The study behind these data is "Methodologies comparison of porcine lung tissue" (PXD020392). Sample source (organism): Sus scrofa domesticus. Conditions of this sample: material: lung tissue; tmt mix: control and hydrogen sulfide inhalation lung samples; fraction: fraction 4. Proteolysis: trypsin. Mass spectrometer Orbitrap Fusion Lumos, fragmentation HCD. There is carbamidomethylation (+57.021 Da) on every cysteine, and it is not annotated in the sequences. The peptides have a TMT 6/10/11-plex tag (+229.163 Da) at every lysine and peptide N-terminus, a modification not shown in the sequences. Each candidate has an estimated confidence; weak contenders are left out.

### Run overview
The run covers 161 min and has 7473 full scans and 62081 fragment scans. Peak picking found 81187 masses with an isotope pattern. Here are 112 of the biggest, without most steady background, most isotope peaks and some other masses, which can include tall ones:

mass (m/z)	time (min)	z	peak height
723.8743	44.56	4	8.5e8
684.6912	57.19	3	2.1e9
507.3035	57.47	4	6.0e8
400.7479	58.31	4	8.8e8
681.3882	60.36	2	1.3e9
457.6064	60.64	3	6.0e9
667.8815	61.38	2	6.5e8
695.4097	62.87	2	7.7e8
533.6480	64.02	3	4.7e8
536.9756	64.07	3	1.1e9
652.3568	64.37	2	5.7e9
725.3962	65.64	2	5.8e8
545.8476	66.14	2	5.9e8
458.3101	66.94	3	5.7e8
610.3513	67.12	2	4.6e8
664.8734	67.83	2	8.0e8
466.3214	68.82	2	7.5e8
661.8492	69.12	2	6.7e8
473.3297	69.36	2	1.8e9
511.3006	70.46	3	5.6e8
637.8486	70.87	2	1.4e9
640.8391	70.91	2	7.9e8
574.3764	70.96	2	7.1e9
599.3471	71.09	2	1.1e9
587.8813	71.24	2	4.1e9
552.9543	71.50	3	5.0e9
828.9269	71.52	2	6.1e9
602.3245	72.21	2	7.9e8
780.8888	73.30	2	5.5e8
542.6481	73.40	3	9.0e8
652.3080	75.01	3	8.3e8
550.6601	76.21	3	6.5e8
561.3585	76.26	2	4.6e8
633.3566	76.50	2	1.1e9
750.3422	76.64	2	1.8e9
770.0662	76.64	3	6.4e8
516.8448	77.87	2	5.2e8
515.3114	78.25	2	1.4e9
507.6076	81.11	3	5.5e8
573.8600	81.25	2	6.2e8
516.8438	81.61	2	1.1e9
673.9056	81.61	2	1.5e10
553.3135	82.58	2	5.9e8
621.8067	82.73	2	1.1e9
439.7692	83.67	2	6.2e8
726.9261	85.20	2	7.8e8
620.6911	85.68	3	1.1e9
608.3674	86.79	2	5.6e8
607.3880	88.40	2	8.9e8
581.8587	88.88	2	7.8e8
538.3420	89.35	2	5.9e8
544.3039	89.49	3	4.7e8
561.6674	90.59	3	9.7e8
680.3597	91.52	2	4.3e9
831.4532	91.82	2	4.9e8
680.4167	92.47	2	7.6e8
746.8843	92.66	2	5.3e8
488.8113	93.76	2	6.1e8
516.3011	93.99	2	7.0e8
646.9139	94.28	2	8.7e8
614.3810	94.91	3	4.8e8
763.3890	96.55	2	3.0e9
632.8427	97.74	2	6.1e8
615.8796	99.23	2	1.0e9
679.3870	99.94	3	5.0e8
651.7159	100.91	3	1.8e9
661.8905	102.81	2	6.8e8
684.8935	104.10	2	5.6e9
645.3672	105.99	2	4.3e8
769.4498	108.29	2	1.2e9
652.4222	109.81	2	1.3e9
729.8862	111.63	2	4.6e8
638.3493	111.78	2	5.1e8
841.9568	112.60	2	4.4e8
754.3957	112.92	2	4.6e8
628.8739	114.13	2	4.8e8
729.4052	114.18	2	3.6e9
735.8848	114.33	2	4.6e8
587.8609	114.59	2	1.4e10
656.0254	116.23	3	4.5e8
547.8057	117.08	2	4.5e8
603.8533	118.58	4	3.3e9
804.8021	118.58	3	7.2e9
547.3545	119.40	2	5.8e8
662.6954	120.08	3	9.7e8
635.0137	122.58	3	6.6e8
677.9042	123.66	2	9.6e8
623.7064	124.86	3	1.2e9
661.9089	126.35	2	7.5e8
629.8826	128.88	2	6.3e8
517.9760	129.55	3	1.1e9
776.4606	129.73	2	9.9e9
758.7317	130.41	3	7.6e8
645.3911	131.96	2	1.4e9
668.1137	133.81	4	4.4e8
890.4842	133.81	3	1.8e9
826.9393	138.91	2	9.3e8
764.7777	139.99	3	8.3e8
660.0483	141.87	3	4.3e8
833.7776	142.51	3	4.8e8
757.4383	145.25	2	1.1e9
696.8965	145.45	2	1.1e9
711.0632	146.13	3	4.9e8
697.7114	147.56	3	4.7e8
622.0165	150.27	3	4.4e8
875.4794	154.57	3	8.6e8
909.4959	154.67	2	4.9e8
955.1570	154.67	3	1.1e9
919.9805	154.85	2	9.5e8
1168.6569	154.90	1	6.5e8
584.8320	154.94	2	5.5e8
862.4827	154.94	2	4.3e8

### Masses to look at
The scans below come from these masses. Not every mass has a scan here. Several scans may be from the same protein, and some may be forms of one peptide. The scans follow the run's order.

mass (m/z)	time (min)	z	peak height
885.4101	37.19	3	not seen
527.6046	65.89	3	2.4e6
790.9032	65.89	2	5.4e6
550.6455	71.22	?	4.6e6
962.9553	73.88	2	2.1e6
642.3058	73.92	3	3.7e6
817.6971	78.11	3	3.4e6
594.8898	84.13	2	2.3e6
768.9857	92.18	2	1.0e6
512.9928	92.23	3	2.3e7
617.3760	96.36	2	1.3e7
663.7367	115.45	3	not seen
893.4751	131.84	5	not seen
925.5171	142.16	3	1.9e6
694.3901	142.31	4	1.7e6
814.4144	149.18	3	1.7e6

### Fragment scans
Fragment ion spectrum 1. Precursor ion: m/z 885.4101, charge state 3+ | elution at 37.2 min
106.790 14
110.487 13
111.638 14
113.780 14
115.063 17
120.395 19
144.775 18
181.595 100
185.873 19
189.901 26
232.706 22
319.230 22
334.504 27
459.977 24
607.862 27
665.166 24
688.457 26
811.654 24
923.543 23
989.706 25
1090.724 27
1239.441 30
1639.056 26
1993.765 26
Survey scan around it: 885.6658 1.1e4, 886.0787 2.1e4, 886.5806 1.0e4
Peak annotations: no assignments
Match: not identified

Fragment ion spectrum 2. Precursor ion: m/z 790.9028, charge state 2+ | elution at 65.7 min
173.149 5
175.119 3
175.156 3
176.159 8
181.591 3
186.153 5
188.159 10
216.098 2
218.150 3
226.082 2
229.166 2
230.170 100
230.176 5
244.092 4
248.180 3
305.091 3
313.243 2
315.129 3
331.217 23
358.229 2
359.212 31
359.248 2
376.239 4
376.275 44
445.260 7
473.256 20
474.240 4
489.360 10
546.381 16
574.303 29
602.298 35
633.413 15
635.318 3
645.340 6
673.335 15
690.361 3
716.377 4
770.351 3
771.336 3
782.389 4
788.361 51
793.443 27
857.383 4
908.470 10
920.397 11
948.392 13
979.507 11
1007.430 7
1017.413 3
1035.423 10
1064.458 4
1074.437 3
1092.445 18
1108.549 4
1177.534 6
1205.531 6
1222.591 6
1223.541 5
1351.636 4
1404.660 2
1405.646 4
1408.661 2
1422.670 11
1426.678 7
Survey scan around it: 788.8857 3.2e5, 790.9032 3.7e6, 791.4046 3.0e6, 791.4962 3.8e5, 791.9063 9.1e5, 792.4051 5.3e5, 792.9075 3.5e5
Peak annotations: 216.098 [internal-NE-CO] | 226.082 [internal-NE-H2O] | 230.170 [whole tag] | 244.092 [internal-NE] | 305.091 [internal-CSG] | 315.129 [internal-NEA] | 331.217 [a1] | 359.212 [b1] | 359.248 [y1-NH3] | 376.275 [y1] | 445.260 [a2] | 473.256 [b2] | 489.360 [y2] | 546.381 [y3] | 574.303 [a3] | 602.298 [b3] | 633.413 [y4] | 645.340 [a4] | 673.335 [b4] | 770.351 [b5-H2O] | 771.336 [b5-NH3] | 782.389 [precursor-NH3^2] | 788.361 [b5] | 793.443 [y5] | 908.470 [y6] | 920.397 [a6] | 948.392 [b6] | 979.507 [y7] | 1007.430 [a7] | 1017.413 [b7-H2O] | 1035.423 [b7] | 1064.458 [a8] | 1074.437 [b8-H2O] | 1092.445 [b8] | 1108.549 [y8] | 1177.534 [a9] | 1205.531 [b9] | 1222.591 [y9]
Match: ENEADCSGLK
P(correct): 99%

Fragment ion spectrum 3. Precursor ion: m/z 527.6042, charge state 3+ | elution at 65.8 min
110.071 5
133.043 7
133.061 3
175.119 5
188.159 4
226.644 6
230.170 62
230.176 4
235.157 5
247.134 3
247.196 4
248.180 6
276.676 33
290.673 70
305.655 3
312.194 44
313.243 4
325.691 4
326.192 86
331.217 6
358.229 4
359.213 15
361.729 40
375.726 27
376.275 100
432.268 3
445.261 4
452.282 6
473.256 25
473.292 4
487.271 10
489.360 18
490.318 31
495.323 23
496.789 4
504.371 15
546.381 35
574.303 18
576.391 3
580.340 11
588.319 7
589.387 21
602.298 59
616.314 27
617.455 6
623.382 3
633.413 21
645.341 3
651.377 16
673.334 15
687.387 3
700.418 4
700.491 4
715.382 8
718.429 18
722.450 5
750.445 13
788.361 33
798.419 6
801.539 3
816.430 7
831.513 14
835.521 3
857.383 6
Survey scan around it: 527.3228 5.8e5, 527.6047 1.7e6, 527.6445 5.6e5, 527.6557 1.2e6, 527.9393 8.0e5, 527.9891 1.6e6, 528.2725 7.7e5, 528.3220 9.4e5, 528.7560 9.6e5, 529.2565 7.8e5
Same neutral mass as scan 2, in a different charge state and at about the same time. Shared peaks include scan 2's b2, b3, b4, b5, y1, y2, y3 and y4.
Peak annotations: 133.043 [imm. C(cam)] | 230.170 [whole tag] | 331.217 [a1] | 359.213 [b1] | 376.275 [y1] | 445.261 [a2] | 473.256 [b2] | 489.360 [y2] | 546.381 [y3] | 574.303 [a3] | 602.298 [b3] | 633.413 [y4] | 645.341 [a4] | 673.334 [b4] | 788.361 [b5]
Match: ENEADCSGLK
P(correct): 99%

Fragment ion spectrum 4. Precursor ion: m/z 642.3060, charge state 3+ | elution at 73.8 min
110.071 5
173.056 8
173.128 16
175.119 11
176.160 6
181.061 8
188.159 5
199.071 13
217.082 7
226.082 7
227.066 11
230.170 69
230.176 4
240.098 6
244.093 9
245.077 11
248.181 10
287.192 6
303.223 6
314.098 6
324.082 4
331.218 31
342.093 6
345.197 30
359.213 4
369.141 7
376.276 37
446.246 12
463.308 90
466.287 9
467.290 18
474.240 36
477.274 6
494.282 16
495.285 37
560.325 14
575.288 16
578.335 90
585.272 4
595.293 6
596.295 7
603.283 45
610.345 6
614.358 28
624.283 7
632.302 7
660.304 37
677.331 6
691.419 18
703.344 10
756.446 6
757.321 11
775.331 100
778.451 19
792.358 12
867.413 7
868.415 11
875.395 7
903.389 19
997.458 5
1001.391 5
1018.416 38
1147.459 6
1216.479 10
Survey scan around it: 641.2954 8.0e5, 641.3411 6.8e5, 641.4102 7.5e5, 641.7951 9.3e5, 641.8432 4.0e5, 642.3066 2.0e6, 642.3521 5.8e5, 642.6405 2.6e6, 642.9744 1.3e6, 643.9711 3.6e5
Peak annotations: 173.056 [internal-GD] | 199.071 [internal-ES-H2O] | 217.082 [internal-ES] | 227.066 [internal-DE-H2O] | 230.170 [whole tag] | 244.093 [internal-DQ] | 245.077 [internal-DE] | 345.197 [b1] | 376.276 [y1] | 446.246 [a2] | 463.308 [y2] | 474.240 [b2] | 560.325 [y3-H2O] | 575.288 [a3] | 578.335 [y3] | 585.272 [b3-H2O] | 603.283 [b3] | 660.304 [b4] | 691.419 [y4] | 757.321 [b5-H2O] | 775.331 [b5] | 778.451 [y5] | 875.395 [a6] | 903.389 [b6] | 1001.391 [b7-NH3] | 1018.416 [b7] | 1147.459 [b8] | 1216.479 [b9-H2O]
Match: DEEGDQDESLDSK
P(correct): 99%

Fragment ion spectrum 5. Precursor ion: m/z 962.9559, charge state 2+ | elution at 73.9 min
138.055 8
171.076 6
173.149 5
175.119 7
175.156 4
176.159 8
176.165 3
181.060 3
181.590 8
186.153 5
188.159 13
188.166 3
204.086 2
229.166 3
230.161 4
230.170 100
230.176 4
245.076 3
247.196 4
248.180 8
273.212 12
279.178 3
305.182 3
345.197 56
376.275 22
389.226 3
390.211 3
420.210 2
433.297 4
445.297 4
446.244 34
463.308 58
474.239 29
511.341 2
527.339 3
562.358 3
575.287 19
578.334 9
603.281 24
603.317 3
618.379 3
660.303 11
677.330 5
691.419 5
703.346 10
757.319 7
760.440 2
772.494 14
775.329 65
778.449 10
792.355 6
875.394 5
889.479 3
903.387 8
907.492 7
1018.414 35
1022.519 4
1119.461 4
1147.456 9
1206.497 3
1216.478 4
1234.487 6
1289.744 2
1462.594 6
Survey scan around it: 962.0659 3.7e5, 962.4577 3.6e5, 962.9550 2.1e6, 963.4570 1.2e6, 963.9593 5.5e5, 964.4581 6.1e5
The same neutral mass as scan 4, at another charge and at about the same time. Shared peaks include scan 4's b6, b7, b8, y1, y2, y3, y4 and y5.
Peak annotations: 230.170 [whole tag] | 245.076 [internal-DE] | 345.197 [b1] | 376.275 [y1] | 445.297 [y2-H2O] | 446.244 [a2] | 463.308 [y2] | 474.239 [b2] | 575.287 [a3] | 578.334 [y3] | 603.281 [b3] | 660.303 [b4] | 691.419 [y4] | 757.319 [b5-H2O] | 760.440 [y5-H2O] | 775.329 [b5] | 778.449 [y5] | 875.394 [a6] | 889.479 [y6-H2O] | 903.387 [b6] | 907.492 [y6] | 1018.414 [b7] | 1022.519 [y7] | 1119.461 [a8] | 1147.456 [b8] | 1206.497 [a9] | 1216.478 [b9-H2O] | 1234.487 [b9] | 1462.594 [b11]
Match: DEEGDQDESLDSK
P(correct): 99%

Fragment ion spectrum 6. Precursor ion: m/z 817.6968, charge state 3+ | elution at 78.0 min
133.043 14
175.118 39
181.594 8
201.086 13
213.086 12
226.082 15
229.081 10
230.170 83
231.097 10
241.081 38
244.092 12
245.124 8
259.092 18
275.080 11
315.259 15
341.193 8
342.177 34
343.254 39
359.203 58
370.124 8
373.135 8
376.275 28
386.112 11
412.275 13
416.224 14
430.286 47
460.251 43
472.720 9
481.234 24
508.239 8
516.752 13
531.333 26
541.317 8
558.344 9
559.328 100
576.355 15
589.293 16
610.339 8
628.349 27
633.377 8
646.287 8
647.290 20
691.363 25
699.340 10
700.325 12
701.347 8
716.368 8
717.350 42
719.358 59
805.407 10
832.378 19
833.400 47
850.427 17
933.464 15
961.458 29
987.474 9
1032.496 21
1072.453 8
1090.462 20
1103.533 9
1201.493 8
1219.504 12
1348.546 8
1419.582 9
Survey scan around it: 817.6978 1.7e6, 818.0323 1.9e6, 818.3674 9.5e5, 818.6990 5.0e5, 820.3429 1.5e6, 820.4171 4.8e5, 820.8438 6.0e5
Peak annotations: 133.043 [imm. C(cam)] | 175.118 [y1] | 201.086 [internal-AE] | 213.086 [internal-ET-H2O] | 230.170 [whole tag] | 231.097 [internal-ET] | 241.081 [internal-EE-H2O] | 244.092 [internal-DQ] | 245.124 [y2-NH3] | 259.092 [internal-EE] | 275.080 [internal-CN] | 315.259 [a1] | 341.193 [y3-H2O] | 342.177 [y3-NH3] | 343.254 [b1] | 359.203 [y3] | 373.135 [internal-EDQ] | 412.275 [b2-H2O] | 430.286 [b2] | 460.251 [y4] | 531.333 [a3] | 541.317 [b3-H2O] | 559.328 [b3] | 589.293 [y5] | 691.363 [a4] | 699.340 [y6-H2O] | 700.325 [y6-NH3] | 701.347 [b4-H2O] | 717.350 [y6] | 719.358 [b4] | 805.407 [a5] | 832.378 [y7] | 833.400 [b5] | 933.464 [a6] | 961.458 [b6] | 1032.496 [b7] | 1072.453 [y9-H2O] | 1090.462 [y9] | 1103.533 [b8] | 1201.493 [y10-H2O] | 1219.504 [y10] | 1348.546 [y11] | 1419.582 [y12]
Match: LSECNQAAEEEEDQETPSR
P(correct): 99%

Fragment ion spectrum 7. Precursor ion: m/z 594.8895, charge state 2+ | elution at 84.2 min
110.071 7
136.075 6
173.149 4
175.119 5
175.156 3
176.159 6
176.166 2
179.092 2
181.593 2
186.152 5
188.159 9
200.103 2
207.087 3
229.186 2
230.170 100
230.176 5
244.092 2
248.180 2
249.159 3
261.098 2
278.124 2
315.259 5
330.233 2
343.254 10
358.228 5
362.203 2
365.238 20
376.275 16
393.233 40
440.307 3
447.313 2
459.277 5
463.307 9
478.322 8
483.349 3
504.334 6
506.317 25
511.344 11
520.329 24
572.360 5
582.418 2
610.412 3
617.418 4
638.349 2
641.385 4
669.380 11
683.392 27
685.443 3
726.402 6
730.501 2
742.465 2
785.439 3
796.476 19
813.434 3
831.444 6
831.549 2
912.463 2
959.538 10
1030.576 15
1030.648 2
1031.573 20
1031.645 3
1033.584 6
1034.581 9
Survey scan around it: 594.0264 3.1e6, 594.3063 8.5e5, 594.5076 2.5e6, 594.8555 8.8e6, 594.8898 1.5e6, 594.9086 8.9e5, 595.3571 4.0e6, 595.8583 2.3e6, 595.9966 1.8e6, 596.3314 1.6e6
Peak annotations: 230.170 [whole tag] | 330.233 [a1] | 358.228 [b1] | 376.275 [y1] | 447.313 [y2] | 459.277 [b2] | 504.334 [y3] | 572.360 [b3] | 617.418 [y4] | 685.443 [b4] | 730.501 [y5] | 742.465 [b5] | 796.476 [b6-NH3] | 831.549 [y6]
Match: QTLLGAK
P(correct): 90%

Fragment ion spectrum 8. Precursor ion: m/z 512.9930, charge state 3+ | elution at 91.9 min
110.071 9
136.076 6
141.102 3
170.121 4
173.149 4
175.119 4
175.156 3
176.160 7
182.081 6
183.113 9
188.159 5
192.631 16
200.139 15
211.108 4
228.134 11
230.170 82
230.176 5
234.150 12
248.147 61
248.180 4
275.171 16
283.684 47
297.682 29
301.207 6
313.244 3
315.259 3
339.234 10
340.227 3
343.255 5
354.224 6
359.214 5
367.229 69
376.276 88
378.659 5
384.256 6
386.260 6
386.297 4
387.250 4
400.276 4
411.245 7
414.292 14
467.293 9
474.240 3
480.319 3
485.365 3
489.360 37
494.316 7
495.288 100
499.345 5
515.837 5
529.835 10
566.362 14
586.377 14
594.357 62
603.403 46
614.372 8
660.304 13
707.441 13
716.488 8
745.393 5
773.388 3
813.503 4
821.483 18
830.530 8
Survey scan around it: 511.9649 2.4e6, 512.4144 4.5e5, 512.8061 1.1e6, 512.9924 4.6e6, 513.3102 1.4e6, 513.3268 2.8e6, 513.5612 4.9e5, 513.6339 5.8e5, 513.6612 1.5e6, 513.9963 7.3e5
Peak annotations: 110.071 [imm. H] | 200.139 [internal-QV-CO] | 228.134 [internal-QV] | 230.170 [whole tag] | 248.147 [b2^2] | 297.682 [b3^2] | 339.234 [a1] | 354.224 [b4^2] | 367.229 [b1] | 376.276 [y1] | 411.245 [b5^2] | 467.293 [a2] | 489.360 [y2] | 495.288 [b2] | 566.362 [a3] | 586.377 [y3-NH3] | 594.357 [b3] | 603.403 [y3] | 707.441 [b4] | 716.488 [y4] | 813.503 [y5-NH3] | 821.483 [b5] | 830.530 [y5]
Match: HQVININLK
P(correct): 99%

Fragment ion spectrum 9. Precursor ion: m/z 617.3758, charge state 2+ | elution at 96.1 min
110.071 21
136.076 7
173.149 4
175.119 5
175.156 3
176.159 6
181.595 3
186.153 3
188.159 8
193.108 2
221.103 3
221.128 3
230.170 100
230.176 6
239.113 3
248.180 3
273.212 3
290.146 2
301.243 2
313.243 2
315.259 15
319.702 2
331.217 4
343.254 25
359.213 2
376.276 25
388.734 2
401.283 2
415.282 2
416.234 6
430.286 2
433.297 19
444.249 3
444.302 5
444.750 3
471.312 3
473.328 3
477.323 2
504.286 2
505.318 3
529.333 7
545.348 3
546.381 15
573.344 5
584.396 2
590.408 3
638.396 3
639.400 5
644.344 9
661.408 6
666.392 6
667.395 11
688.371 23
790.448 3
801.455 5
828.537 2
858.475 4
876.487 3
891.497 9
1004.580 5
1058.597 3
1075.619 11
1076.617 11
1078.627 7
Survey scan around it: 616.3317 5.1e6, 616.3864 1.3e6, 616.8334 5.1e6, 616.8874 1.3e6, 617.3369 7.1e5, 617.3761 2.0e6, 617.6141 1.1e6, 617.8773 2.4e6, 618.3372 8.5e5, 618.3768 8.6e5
Peak annotations: 230.170 [whole tag] | 315.259 [a1] | 343.254 [b1] | 376.276 [y1] | 433.297 [y2] | 444.302 [b2] | 545.348 [a3] | 546.381 [y3] | 573.344 [b3] | 661.408 [y4] | 688.371 [b4] | 790.448 [y5] | 801.455 [b5] | 858.475 [b6] | 891.497 [y6]
Match: LTEDLGK
P(correct): 99%

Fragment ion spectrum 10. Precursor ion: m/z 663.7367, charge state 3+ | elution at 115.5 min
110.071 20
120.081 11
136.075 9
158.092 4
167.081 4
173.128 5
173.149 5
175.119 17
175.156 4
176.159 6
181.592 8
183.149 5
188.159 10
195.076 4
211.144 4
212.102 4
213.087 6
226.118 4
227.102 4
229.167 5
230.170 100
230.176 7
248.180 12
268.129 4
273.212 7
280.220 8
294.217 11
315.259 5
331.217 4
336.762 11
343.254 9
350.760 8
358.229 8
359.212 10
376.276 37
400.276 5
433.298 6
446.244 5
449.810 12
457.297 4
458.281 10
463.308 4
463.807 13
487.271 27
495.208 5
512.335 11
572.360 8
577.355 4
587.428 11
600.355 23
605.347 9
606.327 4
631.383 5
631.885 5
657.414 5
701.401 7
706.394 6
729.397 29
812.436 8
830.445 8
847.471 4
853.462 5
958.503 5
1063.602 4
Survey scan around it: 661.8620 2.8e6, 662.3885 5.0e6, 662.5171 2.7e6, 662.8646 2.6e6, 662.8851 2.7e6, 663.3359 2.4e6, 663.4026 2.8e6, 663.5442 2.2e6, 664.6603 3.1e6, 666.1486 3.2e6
Peak annotations: 120.081 [imm. F] | 230.170 [whole tag] | 294.217 [b1^2] | 350.760 [b2^2] | 376.276 [y1] | 463.807 [b4^2] | 512.335 [b5^2] | 587.428 [b1] | 605.347 [y3] | 706.394 [y4] | 853.462 [y5] | 1063.602 [y7]
Match: KLPEPLFTNDK
P(correct): 99%

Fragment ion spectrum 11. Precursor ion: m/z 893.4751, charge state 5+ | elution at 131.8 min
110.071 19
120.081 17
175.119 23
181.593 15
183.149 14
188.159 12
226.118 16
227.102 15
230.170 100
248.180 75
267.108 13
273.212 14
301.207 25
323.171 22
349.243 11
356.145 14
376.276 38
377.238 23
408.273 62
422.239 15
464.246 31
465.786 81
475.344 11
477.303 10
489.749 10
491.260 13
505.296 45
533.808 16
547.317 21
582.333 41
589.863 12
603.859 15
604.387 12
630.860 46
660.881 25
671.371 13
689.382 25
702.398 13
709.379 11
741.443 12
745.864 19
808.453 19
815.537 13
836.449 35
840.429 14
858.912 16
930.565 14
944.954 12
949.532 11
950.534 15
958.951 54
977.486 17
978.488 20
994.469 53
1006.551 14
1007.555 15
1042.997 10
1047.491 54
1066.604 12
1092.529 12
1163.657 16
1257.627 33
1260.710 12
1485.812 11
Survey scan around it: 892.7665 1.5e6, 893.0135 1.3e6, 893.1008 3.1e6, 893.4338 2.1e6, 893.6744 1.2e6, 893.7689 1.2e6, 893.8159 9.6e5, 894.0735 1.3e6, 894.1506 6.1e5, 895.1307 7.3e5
Peak annotations: 110.071 [imm. H] | 230.170 [whole tag] | 323.171 [internal-PPQ] | 356.145 [internal-EPE] | 376.276 [y1] | 422.239 [internal-VPPQ] | 475.344 [y2] | 533.808 [y7^2] | 582.333 [y8^2] | 604.387 [y3] | 630.860 [y9^2] | 741.443 [y4] | 745.864 [b8^2] | 858.912 [b10^2] | 958.951 [b12^2] | 994.469 [b13^2] | 1042.997 [b14^2] | 1066.604 [y7] | 1092.529 [b15^2] | 1163.657 [y8] | 1260.710 [y9]
Match: EEEEEEKEPEAEAPVPPQVSVEVALPPPVEHEVK
P(correct): 90%

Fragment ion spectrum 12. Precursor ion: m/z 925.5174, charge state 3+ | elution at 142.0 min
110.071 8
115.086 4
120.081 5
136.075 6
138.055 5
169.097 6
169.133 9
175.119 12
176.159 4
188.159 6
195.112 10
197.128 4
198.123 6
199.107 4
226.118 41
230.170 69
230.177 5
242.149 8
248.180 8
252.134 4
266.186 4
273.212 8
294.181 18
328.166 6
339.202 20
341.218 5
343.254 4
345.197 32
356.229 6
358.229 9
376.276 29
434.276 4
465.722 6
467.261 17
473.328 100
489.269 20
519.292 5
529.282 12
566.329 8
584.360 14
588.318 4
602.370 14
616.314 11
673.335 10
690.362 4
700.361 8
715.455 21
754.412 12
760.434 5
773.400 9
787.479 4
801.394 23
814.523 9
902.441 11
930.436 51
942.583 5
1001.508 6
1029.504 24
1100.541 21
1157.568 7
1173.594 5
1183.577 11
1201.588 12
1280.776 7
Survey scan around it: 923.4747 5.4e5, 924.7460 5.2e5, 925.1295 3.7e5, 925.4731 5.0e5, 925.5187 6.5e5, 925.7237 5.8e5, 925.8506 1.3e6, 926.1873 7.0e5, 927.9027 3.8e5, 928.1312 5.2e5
Peak annotations: 169.133 [internal-PV-CO] | 195.112 [internal-PP] | 197.128 [internal-PV] | 198.123 [internal-PQ-CO] | 199.107 [internal-TP] | 226.118 [internal-PQ] | 230.170 [whole tag] | 242.149 [internal-QL] | 294.181 [internal-PPV] | 339.202 [internal-PQL] | 341.218 [internal-LQV] | 345.197 [b1] | 358.229 [y4^2] | 376.276 [y1] | 467.261 [internal-PQLQ] | 473.328 [y2] | 519.292 [internal-PPVPQ] | 529.282 [b3] | 566.329 [internal-PQLQV] | 584.360 [y3-H2O] | 588.318 [a4] | 602.370 [y3] | 616.314 [b4] | 673.335 [b5] | 715.455 [y4] | 773.400 [a6] | 787.479 [y12^2] | 801.394 [b6] | 814.523 [y5] | 902.441 [a7] | 930.436 [b7] | 942.583 [y6] | 1001.508 [a8] | 1029.504 [b8] | 1100.541 [b9] | 1173.594 [a10] | 1183.577 [b10-H2O] | 1201.588 [b10] | 1280.776 [y9]
Match: DPSSGQEVATPPVPQLQVLEPK
P(correct): 99%

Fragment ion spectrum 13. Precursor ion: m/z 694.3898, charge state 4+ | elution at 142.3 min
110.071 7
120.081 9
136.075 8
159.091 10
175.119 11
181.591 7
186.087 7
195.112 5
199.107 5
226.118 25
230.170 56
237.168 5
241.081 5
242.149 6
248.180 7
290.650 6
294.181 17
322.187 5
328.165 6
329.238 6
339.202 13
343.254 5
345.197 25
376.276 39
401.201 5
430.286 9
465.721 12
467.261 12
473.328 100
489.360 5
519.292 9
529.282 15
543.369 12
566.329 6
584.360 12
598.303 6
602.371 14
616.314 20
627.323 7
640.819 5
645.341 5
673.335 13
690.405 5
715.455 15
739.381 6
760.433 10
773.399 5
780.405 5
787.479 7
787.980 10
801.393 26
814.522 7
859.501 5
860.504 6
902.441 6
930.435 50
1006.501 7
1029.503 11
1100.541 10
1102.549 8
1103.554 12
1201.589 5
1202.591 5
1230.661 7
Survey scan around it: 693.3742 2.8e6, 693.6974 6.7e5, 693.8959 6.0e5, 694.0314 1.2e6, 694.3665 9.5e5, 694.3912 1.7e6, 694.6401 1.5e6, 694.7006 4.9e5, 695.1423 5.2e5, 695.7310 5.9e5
Same neutral mass as scan 12, at another charge and at about the same time. Shared peaks include that scan's b9, b10, y1, y2, y3, y4, y5 and y12^2.
Peak annotations: 186.087 [internal-GQ] | 195.112 [internal-PP] | 199.107 [internal-TP] | 226.118 [internal-PQ] | 230.170 [whole tag] | 237.168 [y2^2] | 242.149 [internal-QL] | 294.181 [internal-PPV] | 339.202 [internal-PQL] | 345.197 [b1] | 376.276 [y1] | 401.201 [internal-EVAT] | 467.261 [internal-PQLQ] | 473.328 [y2] | 519.292 [internal-PPVPQ] | 529.282 [b3] | 566.329 [internal-PQLQV] | 584.360 [y3-H2O] | 598.303 [b4-H2O] | 602.371 [y3] | 616.314 [b4] | 645.341 [a5] | 673.335 [b5] | 715.455 [y4] | 773.399 [a6] | 787.479 [y12^2] | 787.980 [y12^2 13C] | 801.393 [b6] | 814.522 [y5] | 902.441 [a7] | 930.435 [b7] | 1029.503 [b8] | 1100.541 [b9] | 1201.589 [b10] | 1202.591 [b10 13C]
Match: DPSSGQEVATPPVPQLQVLEPK
P(correct): 99%

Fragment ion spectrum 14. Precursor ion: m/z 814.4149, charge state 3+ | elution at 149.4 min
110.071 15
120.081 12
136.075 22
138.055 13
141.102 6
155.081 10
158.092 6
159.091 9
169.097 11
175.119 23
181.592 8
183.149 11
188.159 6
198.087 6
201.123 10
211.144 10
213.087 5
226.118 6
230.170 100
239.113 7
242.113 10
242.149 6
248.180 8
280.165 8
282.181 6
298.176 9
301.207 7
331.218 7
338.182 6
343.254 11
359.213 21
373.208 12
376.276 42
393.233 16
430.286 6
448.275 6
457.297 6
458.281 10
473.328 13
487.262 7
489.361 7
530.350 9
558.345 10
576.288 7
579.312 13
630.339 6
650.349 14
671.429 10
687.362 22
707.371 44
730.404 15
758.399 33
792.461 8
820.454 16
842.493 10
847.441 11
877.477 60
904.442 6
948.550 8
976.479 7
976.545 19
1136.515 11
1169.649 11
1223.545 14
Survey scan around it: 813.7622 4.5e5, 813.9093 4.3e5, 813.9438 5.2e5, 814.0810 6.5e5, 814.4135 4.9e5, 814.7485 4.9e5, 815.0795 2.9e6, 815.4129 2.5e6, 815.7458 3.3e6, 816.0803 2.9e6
Peak annotations: 110.071 [imm. H] | 136.075 [imm. Y] | 158.092 [y1-NH3] | 159.091 [imm. W] | 175.119 [y1] | 230.170 [whole tag] | 242.149 [internal-AGI] | 338.182 [y2] | 373.208 [internal-SALT] | 393.233 [b1] | 576.288 [y4] | 579.312 [b2] | 650.349 [b3] | 707.371 [b4] | 792.461 [a5] | 820.454 [b5] | 847.441 [y7] | 877.477 [b6] | 948.550 [a7] | 976.479 [y8] | 976.545 [b7] | 1136.515 [y9] | 1223.545 [y10]
Match: YWAGIGVLQSCESALTHYR selected as M+1
P(correct): 99%

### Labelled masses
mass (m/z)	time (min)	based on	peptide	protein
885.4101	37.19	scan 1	not assigned	-
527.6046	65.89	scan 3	ENEADCSGLK	GSTO1
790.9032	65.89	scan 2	ENEADCSGLK	GSTO1
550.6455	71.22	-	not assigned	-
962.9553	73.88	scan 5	DEEGDQDESLDSK	Protein sel-1 homolog 1 (A0A480YLP9)
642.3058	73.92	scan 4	DEEGDQDESLDSK	Protein sel-1 homolog 1 (A0A480YLP9)
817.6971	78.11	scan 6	LSECNQAAEEEEDQETPSR	ACIN1
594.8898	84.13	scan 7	QTLLGAK	ARHGAP21
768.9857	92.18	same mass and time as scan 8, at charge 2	HQVININLK	GSTO1
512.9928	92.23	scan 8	HQVININLK	GSTO1
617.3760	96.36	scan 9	LTEDLGK	ACIN1
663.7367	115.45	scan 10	KLPEPLFTNDK	ARHGAP21
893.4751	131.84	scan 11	EEEEEEKEPEAEAPVPPQVSVEVALPPPVEHEVK	ACIN1
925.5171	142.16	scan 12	DPSSGQEVATPPVPQLQVLEPK	ACIN1
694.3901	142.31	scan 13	DPSSGQEVATPPVPQLQVLEPK	ACIN1
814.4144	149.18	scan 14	YWAGIGVLQSCESALTHYR selected as M+1	Protein sel-1 homolog 1 (A0A480YLP9)

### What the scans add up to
- Scans 2, 3 and 8: 2 peptides of Glutathione S-transferase omega-1 (GSTO1, Q9N1F5). These scans cover residues 49-57 and 134-143 of its 241 residues.
- Scans 4, 5 and 14: 2 peptides of Protein sel-1 homolog 1 (A0A480YLP9). These scans cover residues 34-46 and 311-329 of its 804 residues.
- Scans 6, 9, 11, 12 and 13: 4 peptides of Apoptotic chromatin condensation inducer in the nucleus (ACIN1, A0A8D1QGH8). These scans cover residues 238-256, 392-398, 668-689 and 930-963 of its 1333 residues.
- Scans 7 and 10: 2 peptides of Rho GTPase-activating protein 21 (ARHGAP21, A0A0B8RZR6). These scans cover residues 1077-1083 and 1223-1233 of its 1945 residues.